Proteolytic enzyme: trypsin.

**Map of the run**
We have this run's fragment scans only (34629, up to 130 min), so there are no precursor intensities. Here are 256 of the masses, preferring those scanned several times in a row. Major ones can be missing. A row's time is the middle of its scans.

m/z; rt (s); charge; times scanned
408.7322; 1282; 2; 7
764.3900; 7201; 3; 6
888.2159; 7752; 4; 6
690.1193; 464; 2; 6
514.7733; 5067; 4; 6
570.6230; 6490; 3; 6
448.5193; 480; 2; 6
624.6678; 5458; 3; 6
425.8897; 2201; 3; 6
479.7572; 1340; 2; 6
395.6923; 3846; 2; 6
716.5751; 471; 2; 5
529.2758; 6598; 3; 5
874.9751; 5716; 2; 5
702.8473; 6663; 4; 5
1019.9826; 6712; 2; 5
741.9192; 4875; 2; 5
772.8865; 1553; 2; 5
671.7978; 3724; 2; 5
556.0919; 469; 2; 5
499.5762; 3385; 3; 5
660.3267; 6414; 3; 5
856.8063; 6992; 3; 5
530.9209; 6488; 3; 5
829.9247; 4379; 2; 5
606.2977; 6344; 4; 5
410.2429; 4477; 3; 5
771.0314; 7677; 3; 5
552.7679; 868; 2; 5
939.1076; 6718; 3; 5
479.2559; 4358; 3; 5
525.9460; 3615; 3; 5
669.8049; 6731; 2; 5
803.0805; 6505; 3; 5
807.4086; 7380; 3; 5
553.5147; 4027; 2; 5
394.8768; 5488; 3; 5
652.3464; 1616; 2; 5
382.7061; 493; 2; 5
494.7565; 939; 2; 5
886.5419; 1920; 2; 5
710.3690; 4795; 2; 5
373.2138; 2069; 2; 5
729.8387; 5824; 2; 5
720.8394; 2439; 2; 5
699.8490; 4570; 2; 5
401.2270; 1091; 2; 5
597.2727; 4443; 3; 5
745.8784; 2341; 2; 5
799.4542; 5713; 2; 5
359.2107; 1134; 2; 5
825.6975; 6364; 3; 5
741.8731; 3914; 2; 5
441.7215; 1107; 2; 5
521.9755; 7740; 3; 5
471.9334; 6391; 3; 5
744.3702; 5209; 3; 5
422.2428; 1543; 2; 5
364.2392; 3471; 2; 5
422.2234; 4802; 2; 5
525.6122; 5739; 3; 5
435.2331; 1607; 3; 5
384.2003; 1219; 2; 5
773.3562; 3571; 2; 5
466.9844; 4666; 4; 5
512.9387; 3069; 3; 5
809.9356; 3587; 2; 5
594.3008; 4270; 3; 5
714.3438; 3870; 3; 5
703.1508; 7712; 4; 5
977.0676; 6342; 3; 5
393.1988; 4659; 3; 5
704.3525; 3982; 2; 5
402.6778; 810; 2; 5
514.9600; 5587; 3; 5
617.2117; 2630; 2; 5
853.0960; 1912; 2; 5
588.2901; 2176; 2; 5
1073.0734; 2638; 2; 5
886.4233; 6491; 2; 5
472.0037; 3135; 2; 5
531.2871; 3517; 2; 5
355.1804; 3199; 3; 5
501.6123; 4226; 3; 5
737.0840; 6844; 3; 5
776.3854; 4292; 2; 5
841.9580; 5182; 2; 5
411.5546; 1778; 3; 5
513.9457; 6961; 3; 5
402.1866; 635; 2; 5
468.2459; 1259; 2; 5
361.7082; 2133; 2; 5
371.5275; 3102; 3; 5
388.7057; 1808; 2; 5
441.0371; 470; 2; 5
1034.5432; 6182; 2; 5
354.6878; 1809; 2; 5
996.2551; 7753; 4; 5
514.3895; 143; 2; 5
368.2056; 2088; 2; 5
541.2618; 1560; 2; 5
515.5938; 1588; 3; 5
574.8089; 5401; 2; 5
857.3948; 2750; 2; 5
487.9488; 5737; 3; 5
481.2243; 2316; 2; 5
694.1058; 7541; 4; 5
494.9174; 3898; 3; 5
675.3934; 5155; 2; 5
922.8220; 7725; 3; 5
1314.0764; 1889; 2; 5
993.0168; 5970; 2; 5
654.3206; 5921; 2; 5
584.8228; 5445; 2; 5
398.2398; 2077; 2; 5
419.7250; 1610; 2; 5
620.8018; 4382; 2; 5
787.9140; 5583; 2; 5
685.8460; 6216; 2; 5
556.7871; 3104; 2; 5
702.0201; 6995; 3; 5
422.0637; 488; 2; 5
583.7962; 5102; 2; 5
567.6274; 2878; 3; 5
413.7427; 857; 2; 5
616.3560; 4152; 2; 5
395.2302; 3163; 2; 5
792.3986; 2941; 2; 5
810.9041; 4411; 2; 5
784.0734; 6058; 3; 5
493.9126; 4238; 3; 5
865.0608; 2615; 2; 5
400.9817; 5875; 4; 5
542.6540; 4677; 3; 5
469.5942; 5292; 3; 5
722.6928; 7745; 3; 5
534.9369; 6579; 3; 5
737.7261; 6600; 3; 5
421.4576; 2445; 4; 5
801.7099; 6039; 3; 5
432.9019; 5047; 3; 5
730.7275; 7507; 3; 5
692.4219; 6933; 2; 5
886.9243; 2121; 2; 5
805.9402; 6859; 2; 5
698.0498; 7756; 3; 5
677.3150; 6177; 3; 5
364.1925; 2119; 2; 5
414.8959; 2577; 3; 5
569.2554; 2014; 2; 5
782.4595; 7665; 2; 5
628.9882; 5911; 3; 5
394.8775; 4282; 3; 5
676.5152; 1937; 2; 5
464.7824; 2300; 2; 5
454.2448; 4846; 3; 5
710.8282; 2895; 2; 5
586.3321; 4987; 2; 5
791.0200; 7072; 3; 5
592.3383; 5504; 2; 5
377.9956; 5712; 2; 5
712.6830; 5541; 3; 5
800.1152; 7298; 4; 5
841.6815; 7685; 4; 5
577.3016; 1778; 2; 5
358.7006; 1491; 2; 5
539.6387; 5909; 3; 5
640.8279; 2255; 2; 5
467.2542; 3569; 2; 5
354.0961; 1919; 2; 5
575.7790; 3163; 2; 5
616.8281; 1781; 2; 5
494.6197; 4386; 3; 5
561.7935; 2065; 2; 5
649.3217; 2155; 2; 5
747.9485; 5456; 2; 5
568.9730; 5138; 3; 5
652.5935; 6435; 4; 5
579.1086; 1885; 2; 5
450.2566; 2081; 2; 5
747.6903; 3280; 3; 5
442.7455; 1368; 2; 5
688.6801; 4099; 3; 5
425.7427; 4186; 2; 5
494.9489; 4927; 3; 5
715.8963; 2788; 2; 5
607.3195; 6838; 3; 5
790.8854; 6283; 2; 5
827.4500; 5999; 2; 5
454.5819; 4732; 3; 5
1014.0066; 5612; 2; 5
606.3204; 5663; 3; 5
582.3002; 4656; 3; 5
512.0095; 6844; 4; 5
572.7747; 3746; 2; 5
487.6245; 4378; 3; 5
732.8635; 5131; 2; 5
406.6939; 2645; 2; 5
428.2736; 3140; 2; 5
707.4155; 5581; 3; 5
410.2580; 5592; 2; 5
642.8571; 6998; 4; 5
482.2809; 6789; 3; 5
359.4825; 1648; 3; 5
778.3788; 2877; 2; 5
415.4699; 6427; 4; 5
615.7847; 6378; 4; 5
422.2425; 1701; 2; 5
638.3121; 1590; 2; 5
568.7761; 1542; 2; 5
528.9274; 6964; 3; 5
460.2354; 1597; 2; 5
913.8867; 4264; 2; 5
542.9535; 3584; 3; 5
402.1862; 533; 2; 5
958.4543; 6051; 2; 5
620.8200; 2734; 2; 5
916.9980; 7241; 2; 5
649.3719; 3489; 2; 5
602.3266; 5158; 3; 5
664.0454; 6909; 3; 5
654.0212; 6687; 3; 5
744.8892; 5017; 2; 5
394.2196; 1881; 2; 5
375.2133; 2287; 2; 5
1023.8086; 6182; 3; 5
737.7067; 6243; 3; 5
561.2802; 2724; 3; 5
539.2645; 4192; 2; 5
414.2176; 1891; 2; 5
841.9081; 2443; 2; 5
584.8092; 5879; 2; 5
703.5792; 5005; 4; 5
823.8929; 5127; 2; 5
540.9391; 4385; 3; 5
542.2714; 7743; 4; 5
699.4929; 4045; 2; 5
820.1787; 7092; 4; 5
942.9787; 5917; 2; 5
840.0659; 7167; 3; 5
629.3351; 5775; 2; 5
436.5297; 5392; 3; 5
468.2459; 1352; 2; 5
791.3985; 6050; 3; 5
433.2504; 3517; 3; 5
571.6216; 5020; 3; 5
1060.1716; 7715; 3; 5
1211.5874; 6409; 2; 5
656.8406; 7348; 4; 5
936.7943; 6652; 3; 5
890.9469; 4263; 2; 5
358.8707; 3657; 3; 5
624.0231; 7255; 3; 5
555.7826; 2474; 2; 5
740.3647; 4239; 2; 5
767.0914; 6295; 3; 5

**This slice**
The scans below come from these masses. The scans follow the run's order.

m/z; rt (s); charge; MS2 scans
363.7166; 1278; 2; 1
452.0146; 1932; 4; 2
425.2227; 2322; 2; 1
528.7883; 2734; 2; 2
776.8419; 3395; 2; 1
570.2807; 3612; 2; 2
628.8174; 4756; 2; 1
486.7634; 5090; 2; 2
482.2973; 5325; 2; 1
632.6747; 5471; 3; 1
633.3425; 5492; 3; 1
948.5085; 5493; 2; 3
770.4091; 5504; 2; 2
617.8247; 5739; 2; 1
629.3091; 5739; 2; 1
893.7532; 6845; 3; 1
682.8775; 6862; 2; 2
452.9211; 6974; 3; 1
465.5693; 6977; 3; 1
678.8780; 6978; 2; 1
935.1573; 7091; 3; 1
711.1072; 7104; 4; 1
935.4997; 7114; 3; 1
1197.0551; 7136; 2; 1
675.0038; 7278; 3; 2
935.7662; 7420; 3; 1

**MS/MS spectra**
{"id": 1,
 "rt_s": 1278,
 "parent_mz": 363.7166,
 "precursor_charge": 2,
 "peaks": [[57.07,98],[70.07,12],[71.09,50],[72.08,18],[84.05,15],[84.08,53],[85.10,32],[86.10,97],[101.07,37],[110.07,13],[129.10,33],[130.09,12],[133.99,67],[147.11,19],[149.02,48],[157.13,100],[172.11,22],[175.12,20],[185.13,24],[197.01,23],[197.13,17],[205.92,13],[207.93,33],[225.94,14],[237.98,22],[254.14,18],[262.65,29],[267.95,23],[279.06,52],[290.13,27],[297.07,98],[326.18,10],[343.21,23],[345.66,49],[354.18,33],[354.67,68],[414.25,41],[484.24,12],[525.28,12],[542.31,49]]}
Annotation: 175.12 y1, 343.21 y3, 414.25 y4, 542.31 y5, 185.13 b2, 326.18 y3-17, 525.28 y5-17, 157.13 a2, 70.07 imm. P, 84.05 imm. Q-17, 86.10 imm. L/I, 101.07 imm. Q
Best match: ALQAPAR
Confidence in the match: likely

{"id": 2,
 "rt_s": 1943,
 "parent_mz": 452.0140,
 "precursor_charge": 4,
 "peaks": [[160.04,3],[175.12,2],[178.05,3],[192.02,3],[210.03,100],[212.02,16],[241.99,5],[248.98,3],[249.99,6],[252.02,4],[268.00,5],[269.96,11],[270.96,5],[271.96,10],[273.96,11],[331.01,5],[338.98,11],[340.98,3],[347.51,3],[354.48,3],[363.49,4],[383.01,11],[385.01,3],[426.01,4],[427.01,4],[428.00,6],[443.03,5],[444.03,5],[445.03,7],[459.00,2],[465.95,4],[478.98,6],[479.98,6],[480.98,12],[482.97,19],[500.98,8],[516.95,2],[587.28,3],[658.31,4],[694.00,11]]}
Annotation: no ion series assigned
Best match: none found

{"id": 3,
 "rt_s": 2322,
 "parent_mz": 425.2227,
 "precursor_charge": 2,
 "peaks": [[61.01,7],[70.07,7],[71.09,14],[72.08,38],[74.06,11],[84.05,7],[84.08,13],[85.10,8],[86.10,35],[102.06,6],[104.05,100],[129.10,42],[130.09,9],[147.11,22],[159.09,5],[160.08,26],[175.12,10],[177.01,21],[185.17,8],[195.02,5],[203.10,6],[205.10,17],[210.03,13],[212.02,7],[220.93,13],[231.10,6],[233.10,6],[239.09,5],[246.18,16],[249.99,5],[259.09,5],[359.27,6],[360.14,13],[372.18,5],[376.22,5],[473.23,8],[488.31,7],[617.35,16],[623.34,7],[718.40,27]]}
Annotation: 147.11 y1, 246.18 y2, 359.27 y3, 488.31 y4, 617.35 y5, 718.40 y6, 233.10 b2, 129.10 y1-18, 130.09 y1-17, 205.10 a2, 203.10 TE-28 internal, 231.10 TE internal, 259.09 EE internal, 360.14 TEE internal, 372.18 EEI internal, 473.23 TEEI internal, 72.08 imm. V, 74.06 imm. T, 84.05 imm. E-18, 84.08 imm. K-17, 86.10 imm. L/I, 102.06 imm. E, 104.05 imm. M
Best match: MTEEIVK
Confidence in the match: confident

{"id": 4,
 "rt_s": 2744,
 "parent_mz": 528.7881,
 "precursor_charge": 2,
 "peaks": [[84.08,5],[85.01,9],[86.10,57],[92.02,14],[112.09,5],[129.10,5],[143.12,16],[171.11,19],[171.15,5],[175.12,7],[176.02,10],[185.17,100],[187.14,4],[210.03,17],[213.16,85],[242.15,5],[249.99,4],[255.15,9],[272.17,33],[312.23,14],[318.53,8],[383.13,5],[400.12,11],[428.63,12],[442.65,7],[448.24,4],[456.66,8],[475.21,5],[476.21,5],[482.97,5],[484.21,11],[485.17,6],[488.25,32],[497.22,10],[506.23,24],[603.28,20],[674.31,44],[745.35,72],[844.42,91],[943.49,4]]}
Annotation: 175.12 y1, 272.17 y2, 488.25 y4, 603.28 y5, 674.31 y6, 745.35 y7, 844.42 y8, 943.49 y9, 213.16 b2, 312.23 b3, 255.15 y2-17, 185.17 a2, 143.12 VA-28 internal, 171.11 VA internal, 242.15 VAA internal, 86.10 imm. L/I, 112.09 imm. R-17
Best match: LVVAADSEPR
Confidence in the match: confident

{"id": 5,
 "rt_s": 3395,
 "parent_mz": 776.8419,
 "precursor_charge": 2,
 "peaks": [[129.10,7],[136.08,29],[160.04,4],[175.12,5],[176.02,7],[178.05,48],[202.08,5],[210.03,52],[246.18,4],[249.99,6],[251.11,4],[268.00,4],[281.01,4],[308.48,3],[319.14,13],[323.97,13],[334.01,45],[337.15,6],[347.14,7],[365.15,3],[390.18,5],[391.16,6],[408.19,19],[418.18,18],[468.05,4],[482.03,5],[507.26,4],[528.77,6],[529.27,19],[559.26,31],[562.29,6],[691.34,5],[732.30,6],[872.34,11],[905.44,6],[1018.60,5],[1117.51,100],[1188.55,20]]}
Annotation: 246.18 y2, 562.29 y6, 691.34 y7, 905.44 y9, 1117.51 y11, 559.26 y11(2+), 1188.55 y12, 202.08 b3, 365.15 b4, 129.10 y1-18, 347.14 b4-18, 418.18 b5-18, 337.15 a4, 251.11 SY internal, 136.08 imm. Y
Best match: GGSYAPDDVEGSGDVK
Confidence in the match: probable

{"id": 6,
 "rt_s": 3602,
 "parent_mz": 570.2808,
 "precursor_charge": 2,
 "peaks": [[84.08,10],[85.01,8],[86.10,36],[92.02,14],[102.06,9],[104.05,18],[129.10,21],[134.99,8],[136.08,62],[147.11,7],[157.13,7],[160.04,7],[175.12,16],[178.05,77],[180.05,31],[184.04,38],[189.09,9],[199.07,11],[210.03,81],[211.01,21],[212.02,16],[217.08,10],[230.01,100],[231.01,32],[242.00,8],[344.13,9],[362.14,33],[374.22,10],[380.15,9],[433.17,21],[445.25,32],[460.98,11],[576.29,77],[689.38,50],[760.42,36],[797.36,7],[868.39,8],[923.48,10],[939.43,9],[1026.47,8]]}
Annotation: 175.12 y1, 374.22 y3, 445.25 y4, 576.29 y5, 689.38 y6, 760.42 y7, 923.48 y8, 217.08 b2, 380.15 b3, 199.07 b2-18, 362.14 b3-18, 433.17 b4-18, 102.06 a1, 189.09 a2, 86.10 imm. L/I, 104.05 imm. M, 136.08 imm. Y
Best match: ESYAIMAAQR
Confidence in the match: confident

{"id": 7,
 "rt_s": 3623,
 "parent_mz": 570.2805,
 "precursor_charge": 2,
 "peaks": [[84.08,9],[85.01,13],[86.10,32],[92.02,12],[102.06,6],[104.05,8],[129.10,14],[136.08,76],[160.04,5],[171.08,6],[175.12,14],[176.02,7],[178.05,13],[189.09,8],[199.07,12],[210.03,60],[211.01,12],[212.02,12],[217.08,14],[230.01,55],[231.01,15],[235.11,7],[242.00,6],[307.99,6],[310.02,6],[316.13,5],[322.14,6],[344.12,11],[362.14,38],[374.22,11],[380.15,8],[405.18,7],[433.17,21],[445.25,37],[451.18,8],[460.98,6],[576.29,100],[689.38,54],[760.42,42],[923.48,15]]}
Same precursor as scan 6 and at about the same time. Recurring here: that scan's b3, y1, y3, y4, y5, y6, y7 and y8.
Annotation: 175.12 y1, 374.22 y3, 445.25 y4, 576.29 y5, 689.38 y6, 760.42 y7, 923.48 y8, 217.08 b2, 380.15 b3, 451.18 b4, 199.07 b2-18, 362.14 b3-18, 433.17 b4-18, 102.06 a1, 189.09 a2, 235.11 YA internal, 322.14 SYA internal, 86.10 imm. L/I, 104.05 imm. M, 136.08 imm. Y
Best match: ESYAIMAAQR
Confidence in the match: confident

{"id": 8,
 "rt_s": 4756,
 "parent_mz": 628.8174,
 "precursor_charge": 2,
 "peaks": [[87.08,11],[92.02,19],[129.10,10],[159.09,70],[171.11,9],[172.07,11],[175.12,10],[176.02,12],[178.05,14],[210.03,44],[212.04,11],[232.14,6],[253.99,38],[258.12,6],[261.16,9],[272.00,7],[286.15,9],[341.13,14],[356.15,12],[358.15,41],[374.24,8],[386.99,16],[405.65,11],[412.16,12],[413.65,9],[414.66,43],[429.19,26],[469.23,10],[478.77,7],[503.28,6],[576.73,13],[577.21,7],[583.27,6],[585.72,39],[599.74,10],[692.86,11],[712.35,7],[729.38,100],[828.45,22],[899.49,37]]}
Annotation: 261.16 y2, 374.24 y3, 503.28 y4, 729.38 y6, 828.45 y7, 899.49 y8, 172.07 b2, 358.15 b3, 429.19 b4, 129.10 y1-18, 712.35 y6-17, 341.13 b3-17, 412.16 b4-17, 171.11 AV internal, 258.12 WA internal, 356.15 PEE internal, 469.23 PEEL internal, 583.27 PEELN internal, 159.09 imm. W
Best match: NGWAVPEELNK
Confidence in the match: confident

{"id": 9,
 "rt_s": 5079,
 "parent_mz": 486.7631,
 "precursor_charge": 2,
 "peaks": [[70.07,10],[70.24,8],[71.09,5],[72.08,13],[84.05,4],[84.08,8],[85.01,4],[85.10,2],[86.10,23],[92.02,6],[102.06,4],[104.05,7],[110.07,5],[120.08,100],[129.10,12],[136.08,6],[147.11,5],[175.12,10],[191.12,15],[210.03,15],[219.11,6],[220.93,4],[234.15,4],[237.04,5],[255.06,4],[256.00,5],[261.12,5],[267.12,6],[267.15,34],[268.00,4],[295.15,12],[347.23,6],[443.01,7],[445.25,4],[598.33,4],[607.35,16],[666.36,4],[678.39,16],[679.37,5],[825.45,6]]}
Annotation: 147.11 y1, 234.15 y2, 347.23 y3, 607.35 y5, 678.39 y6, 825.45 y7, 295.15 b2, 129.10 y1-18, 267.15 a2, 191.12 FA-28 internal, 219.11 FA internal, 261.12 PY internal, 445.25 APYL internal, 70.07 imm. P, 84.08 imm. K-17, 86.10 imm. L/I, 120.08 imm. F, 136.08 imm. Y
Best match: FFAPYLSK
Confidence in the match: confident

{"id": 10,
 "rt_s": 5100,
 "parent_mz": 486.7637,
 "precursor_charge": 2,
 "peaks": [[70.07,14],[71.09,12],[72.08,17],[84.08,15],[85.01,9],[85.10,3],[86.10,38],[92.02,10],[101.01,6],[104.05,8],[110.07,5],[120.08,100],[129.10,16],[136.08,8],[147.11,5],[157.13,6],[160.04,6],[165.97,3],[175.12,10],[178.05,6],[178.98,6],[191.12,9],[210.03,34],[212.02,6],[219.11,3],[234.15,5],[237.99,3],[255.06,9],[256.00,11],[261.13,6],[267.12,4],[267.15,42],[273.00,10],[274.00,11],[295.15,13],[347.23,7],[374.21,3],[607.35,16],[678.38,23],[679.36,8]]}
Same precursor as scan 9 and at about the same time. Recurring here: scan 9's b2, y1, y2, y3, y5 and y6.
Annotation: 147.11 y1, 234.15 y2, 347.23 y3, 607.35 y5, 678.38 y6, 295.15 b2, 129.10 y1-18, 267.15 a2, 191.12 FA-28 internal, 219.11 FA internal, 261.13 PY internal, 374.21 PYL internal, 70.07 imm. P, 84.08 imm. K-17, 86.10 imm. L/I, 120.08 imm. F, 136.08 imm. Y
Best match: FFAPYLSK
Confidence in the match: confident

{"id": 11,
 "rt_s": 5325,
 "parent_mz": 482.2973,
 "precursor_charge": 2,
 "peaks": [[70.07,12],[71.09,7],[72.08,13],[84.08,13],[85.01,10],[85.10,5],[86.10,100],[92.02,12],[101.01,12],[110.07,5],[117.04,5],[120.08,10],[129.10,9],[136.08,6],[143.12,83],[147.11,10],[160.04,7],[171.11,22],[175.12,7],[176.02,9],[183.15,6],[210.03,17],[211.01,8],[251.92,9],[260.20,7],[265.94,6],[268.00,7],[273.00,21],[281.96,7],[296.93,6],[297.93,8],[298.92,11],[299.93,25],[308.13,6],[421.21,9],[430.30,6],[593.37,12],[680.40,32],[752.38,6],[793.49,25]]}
Annotation: 147.11 y1, 260.20 y2, 430.30 y4, 593.37 y5, 680.40 y6, 793.49 y7, 171.11 b2, 129.10 y1-18, 143.12 a2, 308.13 SYG internal, 421.21 ISYG internal, 84.08 imm. K-17, 86.10 imm. L/I, 136.08 imm. Y
Best match: GIISYGLLK
Confidence in the match: confident

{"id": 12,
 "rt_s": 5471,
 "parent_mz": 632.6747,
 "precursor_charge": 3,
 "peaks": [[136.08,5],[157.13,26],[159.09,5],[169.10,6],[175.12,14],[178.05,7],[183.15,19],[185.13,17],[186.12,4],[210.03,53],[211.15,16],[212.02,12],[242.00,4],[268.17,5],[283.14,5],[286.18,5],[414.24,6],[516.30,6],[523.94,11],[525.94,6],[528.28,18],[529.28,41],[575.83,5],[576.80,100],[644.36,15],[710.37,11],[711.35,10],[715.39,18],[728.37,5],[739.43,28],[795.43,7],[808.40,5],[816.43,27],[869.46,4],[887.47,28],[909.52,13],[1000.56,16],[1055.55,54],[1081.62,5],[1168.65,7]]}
Annotation: 175.12 y1, 516.30 y4, 644.36 y5, 715.39 y6, 816.43 y7, 887.47 y8, 1000.56 y9, 1168.65 y11, 185.13 b2, 286.18 b3, 728.37 b7, 869.46 y8-18, 575.83 y11-18(2+), 268.17 b3-18, 710.37 b7-18, 711.35 b7-17, 808.40 b8-17, 157.13 a2, 283.14 ANP internal, 159.09 imm. W
Best match: ALTWAANPALATAQQNVR
Confidence in the match: confident

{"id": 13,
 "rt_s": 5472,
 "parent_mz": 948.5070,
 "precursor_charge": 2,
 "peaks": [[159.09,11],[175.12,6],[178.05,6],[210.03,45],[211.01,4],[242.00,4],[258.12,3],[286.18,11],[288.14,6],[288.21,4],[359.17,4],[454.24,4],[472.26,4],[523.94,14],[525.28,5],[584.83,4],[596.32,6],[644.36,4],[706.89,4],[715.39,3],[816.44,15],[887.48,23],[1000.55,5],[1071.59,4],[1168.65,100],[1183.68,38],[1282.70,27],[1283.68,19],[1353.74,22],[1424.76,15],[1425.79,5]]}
The same neutral mass as scan 12, in a different charge state and at about the same time. Shared peaks include that scan's b3, y1, y5, y6, y7, y8, y9 and y11.
Annotation: 175.12 y1, 644.36 y5, 715.39 y6, 816.44 y7, 887.48 y8, 1000.55 y9, 1071.59 y10, 1168.65 y11, 584.83 y11(2+), 1282.70 y12, 1353.74 y13, 1424.76 y14, 286.18 b3, 472.26 b4, 454.24 b4-18, 525.28 b5-18, 596.32 b6-18, 258.12 WA internal, 288.14 TW internal, 359.17 TWA internal, 159.09 imm. W
Best match: ALTWAANPALATAQQNVR
Confidence in the match: confident

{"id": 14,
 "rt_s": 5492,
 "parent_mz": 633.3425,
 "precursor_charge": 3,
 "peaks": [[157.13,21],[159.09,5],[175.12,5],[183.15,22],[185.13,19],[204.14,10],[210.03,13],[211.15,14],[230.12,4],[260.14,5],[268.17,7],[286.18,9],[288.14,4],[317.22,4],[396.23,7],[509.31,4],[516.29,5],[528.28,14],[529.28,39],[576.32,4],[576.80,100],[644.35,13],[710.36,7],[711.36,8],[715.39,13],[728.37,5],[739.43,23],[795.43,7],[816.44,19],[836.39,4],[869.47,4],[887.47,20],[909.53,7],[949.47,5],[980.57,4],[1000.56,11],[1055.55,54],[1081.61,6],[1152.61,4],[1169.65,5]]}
Annotation: 175.12 y1, 516.29 y4, 644.35 y5, 715.39 y6, 816.44 y7, 887.47 y8, 1000.56 y9, 185.13 b2, 286.18 b3, 728.37 b7, 869.47 y8-18, 268.17 b3-18, 710.36 b7-18, 711.36 b7-17, 157.13 a2, 396.23 NPAL internal, 159.09 imm. W
Best match: ALTWAANPALATAQQNVR at M+2
Confidence in the match: confident

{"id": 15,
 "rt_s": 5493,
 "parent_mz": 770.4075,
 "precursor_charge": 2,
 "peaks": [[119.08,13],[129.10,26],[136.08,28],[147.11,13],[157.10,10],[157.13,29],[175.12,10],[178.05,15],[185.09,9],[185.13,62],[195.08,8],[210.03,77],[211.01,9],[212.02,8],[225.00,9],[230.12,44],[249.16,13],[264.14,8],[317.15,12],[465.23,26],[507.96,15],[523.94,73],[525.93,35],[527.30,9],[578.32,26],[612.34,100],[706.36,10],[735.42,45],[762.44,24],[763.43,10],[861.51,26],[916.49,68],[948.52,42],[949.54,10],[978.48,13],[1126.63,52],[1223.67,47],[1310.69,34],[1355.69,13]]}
Annotation: 147.11 y1, 706.36 y6, 916.49 y8, 1126.63 y10, 1223.67 y11, 612.34 y11(2+), 230.12 b2, 317.15 b3, 129.10 y1-18
Best match: TQSPPLPLAEMEVK
Confidence in the match: probable

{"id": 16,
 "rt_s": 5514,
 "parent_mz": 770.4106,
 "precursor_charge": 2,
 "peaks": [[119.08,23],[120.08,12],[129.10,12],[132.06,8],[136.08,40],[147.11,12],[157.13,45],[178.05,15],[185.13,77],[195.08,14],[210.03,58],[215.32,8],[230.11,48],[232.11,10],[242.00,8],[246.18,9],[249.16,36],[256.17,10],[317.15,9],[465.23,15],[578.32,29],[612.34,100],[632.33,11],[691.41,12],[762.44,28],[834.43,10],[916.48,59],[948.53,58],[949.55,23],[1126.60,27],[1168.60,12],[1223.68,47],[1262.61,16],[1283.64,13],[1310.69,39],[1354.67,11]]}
The same precursor as scan 15 and at about the same time. The peaks in common include scan 15's b2, b3, y1, y8, y11 and y11(2+).
Annotation: 147.11 y1, 246.18 y2, 916.48 y8, 1126.60 y10, 1223.68 y11, 612.34 y11(2+), 1310.69 y12, 230.11 b2, 317.15 b3, 129.10 y1-18
Best match: TQSPPLPLAEMEVK
Confidence in the match: probable

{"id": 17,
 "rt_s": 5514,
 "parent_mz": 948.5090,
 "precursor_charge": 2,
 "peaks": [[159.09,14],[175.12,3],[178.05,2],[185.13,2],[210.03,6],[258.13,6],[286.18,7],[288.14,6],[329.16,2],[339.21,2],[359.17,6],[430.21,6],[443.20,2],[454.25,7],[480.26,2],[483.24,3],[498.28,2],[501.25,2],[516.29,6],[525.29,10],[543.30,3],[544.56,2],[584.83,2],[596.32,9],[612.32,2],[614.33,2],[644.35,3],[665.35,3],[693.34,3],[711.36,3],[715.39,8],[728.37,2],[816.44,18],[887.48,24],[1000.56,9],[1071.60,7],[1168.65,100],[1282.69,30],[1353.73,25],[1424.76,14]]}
The same neutral mass as scan 12, in a different charge state. The peaks in common include scan 12's y1, y4, y5, y6, y7, y8, y9 and y11.
Annotation: 175.12 y1, 516.29 y4, 644.35 y5, 715.39 y6, 816.44 y7, 887.48 y8, 1000.56 y9, 1071.60 y10, 1168.65 y11, 584.83 y11(2+), 1282.69 y12, 1353.73 y13, 1424.76 y14, 185.13 b2, 286.18 b3, 543.30 b5, 614.33 b6, 728.37 b7, 498.28 y4-18, 454.25 b4-18, 525.29 b5-18, 596.32 b6-18, 711.36 b7-17, 258.13 WA internal, 288.14 TW internal, 329.16 WAA internal, 359.17 TWA internal, 430.21 TWAA internal, 443.20 WAAN internal, 159.09 imm. W
Best match: ALTWAANPALATAQQNVR
Confidence in the match: confident

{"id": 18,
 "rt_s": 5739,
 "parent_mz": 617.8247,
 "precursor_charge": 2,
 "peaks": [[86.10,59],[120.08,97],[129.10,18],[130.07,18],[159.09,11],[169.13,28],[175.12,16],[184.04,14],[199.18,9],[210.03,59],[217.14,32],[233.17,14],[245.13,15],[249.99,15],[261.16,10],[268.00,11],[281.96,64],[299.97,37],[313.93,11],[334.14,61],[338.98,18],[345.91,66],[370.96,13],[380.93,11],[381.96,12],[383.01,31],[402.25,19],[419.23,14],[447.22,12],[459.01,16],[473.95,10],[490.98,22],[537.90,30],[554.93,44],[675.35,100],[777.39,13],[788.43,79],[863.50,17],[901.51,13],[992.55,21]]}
Annotation: 175.12 y1, 402.25 y4, 675.35 y7, 788.43 y8, 901.51 y9, 334.14 b3, 447.22 b4, 419.23 a4, 86.10 imm. L/I, 120.08 imm. F
Best match: ADFLLGTDAVGR
Confidence in the match: probable

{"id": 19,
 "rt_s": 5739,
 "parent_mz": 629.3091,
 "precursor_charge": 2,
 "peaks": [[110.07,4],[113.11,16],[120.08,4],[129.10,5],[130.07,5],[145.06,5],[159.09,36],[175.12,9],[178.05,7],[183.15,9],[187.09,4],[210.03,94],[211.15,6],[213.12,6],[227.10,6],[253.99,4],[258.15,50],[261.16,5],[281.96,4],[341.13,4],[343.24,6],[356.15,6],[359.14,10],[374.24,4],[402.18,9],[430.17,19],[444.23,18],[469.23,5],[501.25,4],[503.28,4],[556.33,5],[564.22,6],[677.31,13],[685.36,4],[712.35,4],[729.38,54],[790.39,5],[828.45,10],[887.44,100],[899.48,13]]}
Against scan 8, this peptide measures about 0.98 Da heavier. Recurring here: that scan's y2, y3, y4, y6, y7 and y8. Moved by the same mass: that scan's b3 to 359.14, b4 to 430.17.
Annotation: 261.16 y2, 374.24 y3, 503.28 y4, 729.38 y6, 828.45 y7, 899.48 y8, 359.14 b3, 430.17 b4, 129.10 y1-18, 712.35 y6-17, 341.13 b3-18, 145.06 a2, 402.18 a4, 356.15 PEE internal, 469.23 PEEL internal, 159.09 imm. W
Best match: N[+0.9840]GWAVPEELNK
Confidence in the match: confident

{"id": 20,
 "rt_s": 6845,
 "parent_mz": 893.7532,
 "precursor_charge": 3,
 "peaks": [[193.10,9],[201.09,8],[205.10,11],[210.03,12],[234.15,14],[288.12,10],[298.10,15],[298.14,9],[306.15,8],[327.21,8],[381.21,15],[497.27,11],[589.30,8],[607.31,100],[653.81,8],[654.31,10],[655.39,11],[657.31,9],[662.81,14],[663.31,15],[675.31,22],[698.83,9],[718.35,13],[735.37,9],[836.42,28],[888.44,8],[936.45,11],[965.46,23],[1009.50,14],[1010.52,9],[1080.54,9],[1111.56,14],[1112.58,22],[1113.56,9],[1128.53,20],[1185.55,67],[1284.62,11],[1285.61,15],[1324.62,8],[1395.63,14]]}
Annotation: 234.15 y2, 381.21 y3, 607.31 y5, 735.37 y6, 836.42 y7, 965.46 y8, 1128.53 y9, 1185.55 y10, 1284.62 y11, 201.09 b2, 936.45 b8, 1324.62 b12, 662.81 b12(2+), 589.30 y5-18, 718.35 y6-17, 298.10 b3-18, 653.81 b12-18(2+), 288.12 a3, 327.21 PTK internal, 654.31 b12-18(2+) iso1, 663.31 b12(2+) iso1, 1285.61 y11 iso1
Best match: EADPTKFFTATDAVGYETQPEFSK
Confidence in the match: confident

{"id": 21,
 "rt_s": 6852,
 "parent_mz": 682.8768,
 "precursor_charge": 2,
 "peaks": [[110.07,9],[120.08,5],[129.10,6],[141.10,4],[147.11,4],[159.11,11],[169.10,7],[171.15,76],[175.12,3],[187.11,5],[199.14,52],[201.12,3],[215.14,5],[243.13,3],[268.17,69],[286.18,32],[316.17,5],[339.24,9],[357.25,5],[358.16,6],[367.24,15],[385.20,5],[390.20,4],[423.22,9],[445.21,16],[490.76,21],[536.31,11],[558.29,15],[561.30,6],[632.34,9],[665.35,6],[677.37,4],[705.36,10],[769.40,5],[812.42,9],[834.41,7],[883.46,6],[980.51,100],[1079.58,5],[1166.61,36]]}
Annotation: 147.11 y1, 423.22 y3, 536.31 y4, 665.35 y5, 812.42 y6, 883.46 y7, 980.51 y8, 490.76 y8(2+), 1079.58 y9, 1166.61 y10, 199.14 b2, 286.18 b3, 129.10 y1-18, 268.17 b3-18, 367.24 b4-18, 171.15 a2, 141.10 PA-28 internal, 159.11 VS-28 internal, 169.10 PA internal, 187.11 VS internal, 316.17 PAF internal, 390.20 FEL internal, 445.21 PAFE internal, 558.29 PAFEL internal, 705.36 PAFELF internal, 120.08 imm. F
Best match: VVSVPAFELFEK
Confidence in the match: confident
Probable co-eluting peptide: LEDINKGFDLMHAGESIR/3 at m/z 682.34, with 175.12 y1, 243.13 b2, 358.16 b3, 561.30 y5, 632.34 y6, 769.40 y7

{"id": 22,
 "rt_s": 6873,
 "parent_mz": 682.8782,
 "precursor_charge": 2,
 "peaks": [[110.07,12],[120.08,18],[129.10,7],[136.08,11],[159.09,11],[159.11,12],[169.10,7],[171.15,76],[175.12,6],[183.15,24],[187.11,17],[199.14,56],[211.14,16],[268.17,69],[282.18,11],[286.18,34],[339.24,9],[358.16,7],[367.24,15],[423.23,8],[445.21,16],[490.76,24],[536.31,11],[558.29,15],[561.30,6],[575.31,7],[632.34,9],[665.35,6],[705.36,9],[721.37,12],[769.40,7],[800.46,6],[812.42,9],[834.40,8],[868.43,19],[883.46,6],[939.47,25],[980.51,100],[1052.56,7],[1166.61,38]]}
The same precursor as scan 21 and at about the same time. Shared peaks include scan 21's y3, y4, y5, y6, y7, y8, y8(2+) and y10.
Annotation: 423.23 y3, 536.31 y4, 665.35 y5, 812.42 y6, 883.46 y7, 980.51 y8, 490.76 y8(2+), 1166.61 y10, 199.14 b2, 286.18 b3, 129.10 y1-18, 268.17 b3-18, 367.24 b4-18, 171.15 a2, 159.11 VS-28 internal, 169.10 PA internal, 187.11 VS internal, 445.21 PAFE internal, 558.29 PAFEL internal, 705.36 PAFELF internal, 120.08 imm. F
Best match: VVSVPAFELFEK
Confidence in the match: confident
Probable co-eluting peptide: LEDINKGFDLMHAGESIR/3 at m/z 682.34, with 175.12 y1, 358.16 b3, 561.30 y5, 632.34 y6, 769.40 y7

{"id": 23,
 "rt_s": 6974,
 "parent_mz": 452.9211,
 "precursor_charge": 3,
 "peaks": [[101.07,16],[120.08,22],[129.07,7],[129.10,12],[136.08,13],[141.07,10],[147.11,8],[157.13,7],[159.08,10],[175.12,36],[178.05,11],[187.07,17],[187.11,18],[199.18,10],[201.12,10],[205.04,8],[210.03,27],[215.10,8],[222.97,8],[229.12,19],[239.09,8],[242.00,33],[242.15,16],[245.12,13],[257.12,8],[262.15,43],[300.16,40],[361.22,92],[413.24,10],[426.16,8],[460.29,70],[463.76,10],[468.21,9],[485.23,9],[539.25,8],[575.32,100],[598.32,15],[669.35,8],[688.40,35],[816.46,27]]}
Annotation: 175.12 y1, 262.15 y2, 361.22 y3, 460.29 y4, 575.32 y5, 688.40 y6, 816.46 y8, 187.07 b2, 300.16 b3, 413.24 b4, 598.32 b6, 669.35 b7, 245.12 y2-17, 463.76 y9-18(2+), 159.08 a2, 129.07 GA internal, 187.11 VS internal, 201.12 DL-28 internal, 215.10 DV internal, 229.12 DL internal, 242.15 LQ internal, 257.12 QGA internal, 101.07 imm. Q
Best match: ADLLQGALDVVSR
Confidence in the match: confident

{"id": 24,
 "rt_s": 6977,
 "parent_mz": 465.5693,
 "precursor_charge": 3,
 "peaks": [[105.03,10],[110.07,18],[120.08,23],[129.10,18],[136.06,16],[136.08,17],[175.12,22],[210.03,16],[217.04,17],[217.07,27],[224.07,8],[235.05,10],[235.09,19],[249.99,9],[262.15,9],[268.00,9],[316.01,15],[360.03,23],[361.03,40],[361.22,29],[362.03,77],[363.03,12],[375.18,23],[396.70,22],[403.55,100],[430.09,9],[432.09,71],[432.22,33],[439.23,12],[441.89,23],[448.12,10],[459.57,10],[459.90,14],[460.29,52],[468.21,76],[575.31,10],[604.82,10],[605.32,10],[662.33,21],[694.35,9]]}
Against scan 23, the neutral mass is about 37.94 Da heavier. The peaks in common include scan 23's y1, y2, y3 and y4.
Annotation: 175.12 y1, 262.15 y2, 361.22 y3, 460.29 y4, 604.82 y11(2+), 403.55 y11(3+), 662.33 y12(2+), 441.89 y12(3+), 459.57 precursor-18(3+), 459.90 precursor-17(3+), 605.32 y11(2+) iso1
Best match: ADLLQGALDVVSR + a calcium ion in place of two protons (+37.947 Da) (site open)
Confidence in the match: probable

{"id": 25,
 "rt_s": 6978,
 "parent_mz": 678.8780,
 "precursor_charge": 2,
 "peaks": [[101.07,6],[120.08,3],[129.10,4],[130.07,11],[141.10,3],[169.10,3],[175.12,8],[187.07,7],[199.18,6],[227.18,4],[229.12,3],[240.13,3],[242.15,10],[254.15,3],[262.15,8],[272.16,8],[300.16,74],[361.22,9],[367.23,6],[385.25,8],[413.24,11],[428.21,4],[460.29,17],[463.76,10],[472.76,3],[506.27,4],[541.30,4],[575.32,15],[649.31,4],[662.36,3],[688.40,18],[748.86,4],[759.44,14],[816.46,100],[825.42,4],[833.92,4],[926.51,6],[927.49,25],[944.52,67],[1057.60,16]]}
Same neutral mass as scan 23, in a different charge state and at about the same time. Recurring here: that scan's b4, y1, y2, y3, y4, y5, y6 and y8.
Annotation: 175.12 y1, 262.15 y2, 361.22 y3, 460.29 y4, 575.32 y5, 688.40 y6, 759.44 y7, 816.46 y8, 944.52 y9, 472.76 y9(2+), 1057.60 y10, 187.07 b2, 300.16 b3, 413.24 b4, 541.30 b5, 926.51 y9-18, 927.49 y9-17, 463.76 y9-18(2+), 272.16 a3, 385.25 a4, 199.18 LL-28 internal, 227.18 LL internal, 229.12 DL internal, 242.15 LQ internal, 101.07 imm. Q
Best match: ADLLQGALDVVSR
Confidence in the match: confident

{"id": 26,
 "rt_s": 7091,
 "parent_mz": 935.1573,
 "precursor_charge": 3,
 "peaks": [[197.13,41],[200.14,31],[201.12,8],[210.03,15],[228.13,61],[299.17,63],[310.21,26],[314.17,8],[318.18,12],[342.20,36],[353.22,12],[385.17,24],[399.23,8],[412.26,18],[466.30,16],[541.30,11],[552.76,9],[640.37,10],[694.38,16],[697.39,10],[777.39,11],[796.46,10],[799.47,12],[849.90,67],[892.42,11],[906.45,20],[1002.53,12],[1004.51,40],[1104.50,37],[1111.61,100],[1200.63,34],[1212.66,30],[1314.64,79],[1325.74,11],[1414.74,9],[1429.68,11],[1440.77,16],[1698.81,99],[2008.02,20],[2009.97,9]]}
Annotation: 777.39 y6, 892.42 y7, 1104.50 y9, 552.76 y9(2+), 1314.64 y11, 1429.68 y12, 1698.81 y15, 849.90 y15(2+), 906.45 y16(2+), 2008.02 y18, 1004.51 y18(2+), 228.13 b2, 299.17 b3, 412.26 b4, 541.30 b5, 640.37 b6, 697.39 b7, 796.46 b8, 200.14 a2, 197.13 VP internal, 310.21 PVI internal, 314.17 AIE internal, 342.20 IEV internal, 353.22 VGVP internal, 385.17 PATD internal, 399.23 IEVG internal
Best match: NLAIEVGVPVIPATDPLPDDMDEVKR
Confidence in the match: confident

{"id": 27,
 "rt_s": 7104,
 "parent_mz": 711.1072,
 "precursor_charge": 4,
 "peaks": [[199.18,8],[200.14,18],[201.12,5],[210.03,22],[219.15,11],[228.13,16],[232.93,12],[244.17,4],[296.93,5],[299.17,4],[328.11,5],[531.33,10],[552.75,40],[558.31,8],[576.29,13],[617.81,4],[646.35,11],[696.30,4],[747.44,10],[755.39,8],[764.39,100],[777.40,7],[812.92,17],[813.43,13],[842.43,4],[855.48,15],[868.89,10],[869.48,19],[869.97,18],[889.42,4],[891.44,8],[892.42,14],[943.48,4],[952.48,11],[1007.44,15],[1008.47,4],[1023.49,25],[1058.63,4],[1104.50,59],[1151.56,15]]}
Annotation: 531.33 y4, 646.35 y5, 777.40 y6, 892.42 y7, 1007.44 y8, 1104.50 y9, 552.75 y9(2+), 868.89 y15(2+), 1023.49 y18(2+), 228.13 b2, 299.17 b3, 200.14 a2, 328.11 PDD internal
Best match: NLAIEVGVPVIPATDPLPDDMDEVKR + a potassium ion in place of a proton (+37.956 Da) (site open)
Confidence in the match: possible

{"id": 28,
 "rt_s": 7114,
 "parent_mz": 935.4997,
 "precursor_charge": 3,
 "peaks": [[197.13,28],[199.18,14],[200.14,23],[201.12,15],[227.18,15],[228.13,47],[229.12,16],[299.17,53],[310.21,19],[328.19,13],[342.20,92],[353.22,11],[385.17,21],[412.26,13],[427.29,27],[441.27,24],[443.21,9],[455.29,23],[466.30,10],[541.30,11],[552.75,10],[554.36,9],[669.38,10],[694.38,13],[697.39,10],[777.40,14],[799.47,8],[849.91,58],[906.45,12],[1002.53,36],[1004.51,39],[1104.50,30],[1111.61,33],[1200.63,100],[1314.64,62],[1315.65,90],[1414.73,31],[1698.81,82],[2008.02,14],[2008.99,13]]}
Annotation: 1104.50 y9, 552.75 y9(2+), 1314.64 y11, 1698.81 y15, 849.91 y15(2+), 906.45 y16(2+), 2008.02 y18, 1004.51 y18(2+), 228.13 b2, 299.17 b3, 412.26 b4, 541.30 b5, 697.39 b7, 200.14 a2, 197.13 VP internal, 201.12 EV-28 internal, 229.12 EV internal, 310.21 PVI internal, 342.20 IEV internal, 353.22 VGVP internal, 385.17 PATD internal, 1315.65 y11 iso1
Best match: NLAIEVGVPVIPATDPLPDDMDEVKR at M+1
Confidence in the match: probable

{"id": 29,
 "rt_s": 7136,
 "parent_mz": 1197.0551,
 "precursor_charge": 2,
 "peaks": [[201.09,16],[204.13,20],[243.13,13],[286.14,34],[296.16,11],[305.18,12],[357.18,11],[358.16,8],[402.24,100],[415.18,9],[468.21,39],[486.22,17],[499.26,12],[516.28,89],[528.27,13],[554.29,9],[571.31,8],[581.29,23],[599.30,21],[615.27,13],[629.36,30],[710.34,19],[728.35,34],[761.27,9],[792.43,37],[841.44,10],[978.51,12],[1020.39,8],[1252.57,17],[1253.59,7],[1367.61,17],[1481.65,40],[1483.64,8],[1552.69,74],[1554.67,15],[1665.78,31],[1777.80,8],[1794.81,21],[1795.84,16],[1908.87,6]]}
Annotation: 204.13 y2, 305.18 y3, 402.24 y4, 516.28 y5, 629.36 y6, 792.43 y7, 978.51 y8, 1252.57 y10, 1367.61 y11, 1481.65 y12, 1552.69 y13, 1665.78 y14, 1794.81 y15, 201.09 b2, 486.22 b5, 599.30 b6, 728.35 b7, 841.44 b8, 499.26 y5-17, 1777.80 y15-17, 296.16 b3-18, 468.21 b5-18, 581.29 b6-18, 710.34 b7-18, 571.31 a6, 243.13 LE internal, 286.14 LGD internal, 357.18 ALGD internal, 358.16 DLE internal, 415.18 GDLE internal
Best match: EALGDLEIANDC[+57.0215]NWYINPTGK
Confidence in the match: confident

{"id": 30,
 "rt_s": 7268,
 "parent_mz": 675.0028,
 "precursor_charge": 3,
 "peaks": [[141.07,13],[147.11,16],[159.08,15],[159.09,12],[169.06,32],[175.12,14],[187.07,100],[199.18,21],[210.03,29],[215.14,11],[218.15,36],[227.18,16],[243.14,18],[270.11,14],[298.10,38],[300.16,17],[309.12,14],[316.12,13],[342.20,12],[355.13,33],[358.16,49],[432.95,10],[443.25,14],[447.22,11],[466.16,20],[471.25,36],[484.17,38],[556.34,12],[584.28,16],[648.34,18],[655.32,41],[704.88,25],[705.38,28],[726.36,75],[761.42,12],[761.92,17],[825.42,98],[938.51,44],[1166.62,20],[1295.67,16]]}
Annotation: 147.11 y1, 218.15 y2, 447.22 y4, 584.28 y5, 655.32 y6, 726.36 y7, 825.42 y8, 938.51 y9, 1166.62 y11, 1295.67 y12, 648.34 y12(2+), 704.88 y13(2+), 761.42 y14(2+), 187.07 b2, 316.12 b3, 169.06 b2-18, 298.10 b3-18, 355.13 b4-18, 484.17 b5-18, 159.08 a2, 199.18 IL-28 internal, 215.14 EI-28 internal, 227.18 IL internal, 243.14 EI internal, 300.16 GEI internal, 342.20 DLI internal, 358.16 LED internal, 471.25 ILED internal, 705.38 y13(2+) iso1, 761.92 y14(2+) iso1
Best match: EGEGEILEDLIVAAHNDAK
Confidence in the match: confident

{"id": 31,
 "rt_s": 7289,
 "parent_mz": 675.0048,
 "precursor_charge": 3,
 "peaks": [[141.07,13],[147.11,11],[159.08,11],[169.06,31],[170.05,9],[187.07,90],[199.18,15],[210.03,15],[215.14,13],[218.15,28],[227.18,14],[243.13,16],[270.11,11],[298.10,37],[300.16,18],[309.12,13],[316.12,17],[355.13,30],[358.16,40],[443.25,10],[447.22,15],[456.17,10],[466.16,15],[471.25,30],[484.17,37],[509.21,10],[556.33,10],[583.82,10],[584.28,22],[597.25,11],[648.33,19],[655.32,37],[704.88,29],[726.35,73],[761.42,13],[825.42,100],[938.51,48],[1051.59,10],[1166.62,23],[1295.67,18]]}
Same precursor as scan 30 and at about the same time. Shared peaks include scan 30's y7, y8, y9, y11, y12, y12(2+), y13(2+) and y14(2+).
Annotation: 147.11 y1, 218.15 y2, 447.22 y4, 584.28 y5, 655.32 y6, 726.35 y7, 825.42 y8, 938.51 y9, 1051.59 y10, 1166.62 y11, 583.82 y11(2+), 1295.67 y12, 648.33 y12(2+), 704.88 y13(2+), 761.42 y14(2+), 187.07 b2, 316.12 b3, 169.06 b2-18, 298.10 b3-18, 355.13 b4-18, 484.17 b5-18, 597.25 b6-18, 159.08 a2, 199.18 IL-28 internal, 215.14 EI-28 internal, 227.18 IL internal, 243.13 EI internal, 300.16 GEI internal, 358.16 LED internal, 471.25 ILED internal
Best match: EGEGEILEDLIVAAHNDAK
Confidence in the match: confident

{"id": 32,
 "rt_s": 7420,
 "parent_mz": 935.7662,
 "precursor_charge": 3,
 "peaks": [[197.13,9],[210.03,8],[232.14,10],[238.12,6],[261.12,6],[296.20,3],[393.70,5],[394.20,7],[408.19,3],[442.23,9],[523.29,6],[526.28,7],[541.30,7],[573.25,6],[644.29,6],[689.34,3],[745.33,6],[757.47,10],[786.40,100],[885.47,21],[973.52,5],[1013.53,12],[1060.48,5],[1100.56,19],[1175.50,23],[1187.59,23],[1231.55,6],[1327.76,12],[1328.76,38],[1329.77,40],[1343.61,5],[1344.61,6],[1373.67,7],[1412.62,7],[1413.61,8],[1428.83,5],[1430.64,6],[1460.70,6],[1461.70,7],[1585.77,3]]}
Annotation: 232.14 y2, 526.28 y4, 689.34 y5, 786.40 y6, 393.70 y6(2+), 885.47 y7, 1013.53 y8, 1100.56 y9, 1187.59 y10, 1373.67 y11, 1460.70 y12, 573.25 b7, 644.29 b8, 745.33 b9, 1060.48 b12, 1175.50 b13, 1430.64 b16, 1412.62 b16-18, 1413.61 b16-17, 197.13 VP internal, 261.12 PY internal, 408.19 PYF internal, 394.20 y6(2+) iso1, 1461.70 y12 iso1
Best match: AGMQGGAATDSLDPASWSSQVPYFFGR at M+2
Confidence in the match: confident

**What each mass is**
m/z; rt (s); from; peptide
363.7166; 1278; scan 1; ALQAPAR (uncertain)
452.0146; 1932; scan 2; unassigned
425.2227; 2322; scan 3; MTEEIVK
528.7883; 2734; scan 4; LVVAADSEPR
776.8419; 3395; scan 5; GGSYAPDDVEGSGDVK
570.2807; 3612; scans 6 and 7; ESYAIMAAQR
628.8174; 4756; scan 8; NGWAVPEELNK
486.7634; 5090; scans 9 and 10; FFAPYLSK
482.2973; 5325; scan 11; GIISYGLLK
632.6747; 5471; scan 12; ALTWAANPALATAQQNVR
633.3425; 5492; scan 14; ALTWAANPALATAQQNVR at M+2
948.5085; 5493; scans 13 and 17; ALTWAANPALATAQQNVR
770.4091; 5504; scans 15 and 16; TQSPPLPLAEMEVK
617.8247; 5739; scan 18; ADFLLGTDAVGR
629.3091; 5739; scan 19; N[+0.9840]GWAVPEELNK
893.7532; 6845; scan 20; EADPTKFFTATDAVGYETQPEFSK
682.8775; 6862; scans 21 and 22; VVSVPAFELFEK
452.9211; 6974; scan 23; ADLLQGALDVVSR
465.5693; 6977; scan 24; ADLLQGALDVVSR, carrying a calcium ion in place of two protons (+37.947 Da) at an undetermined site
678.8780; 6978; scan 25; ADLLQGALDVVSR
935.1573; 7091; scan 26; NLAIEVGVPVIPATDPLPDDMDEVKR
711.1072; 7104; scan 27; NLAIEVGVPVIPATDPLPDDMDEVKR + a potassium ion in place of a proton (+37.956 Da) (site open) (only a guess)
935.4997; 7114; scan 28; NLAIEVGVPVIPATDPLPDDMDEVKR at M+1
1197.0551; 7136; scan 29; EALGDLEIANDC[+57.0215]NWYINPTGK
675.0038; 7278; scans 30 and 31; EGEGEILEDLIVAAHNDAK
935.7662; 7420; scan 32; AGMQGGAATDSLDPASWSSQVPYFFGR at M+2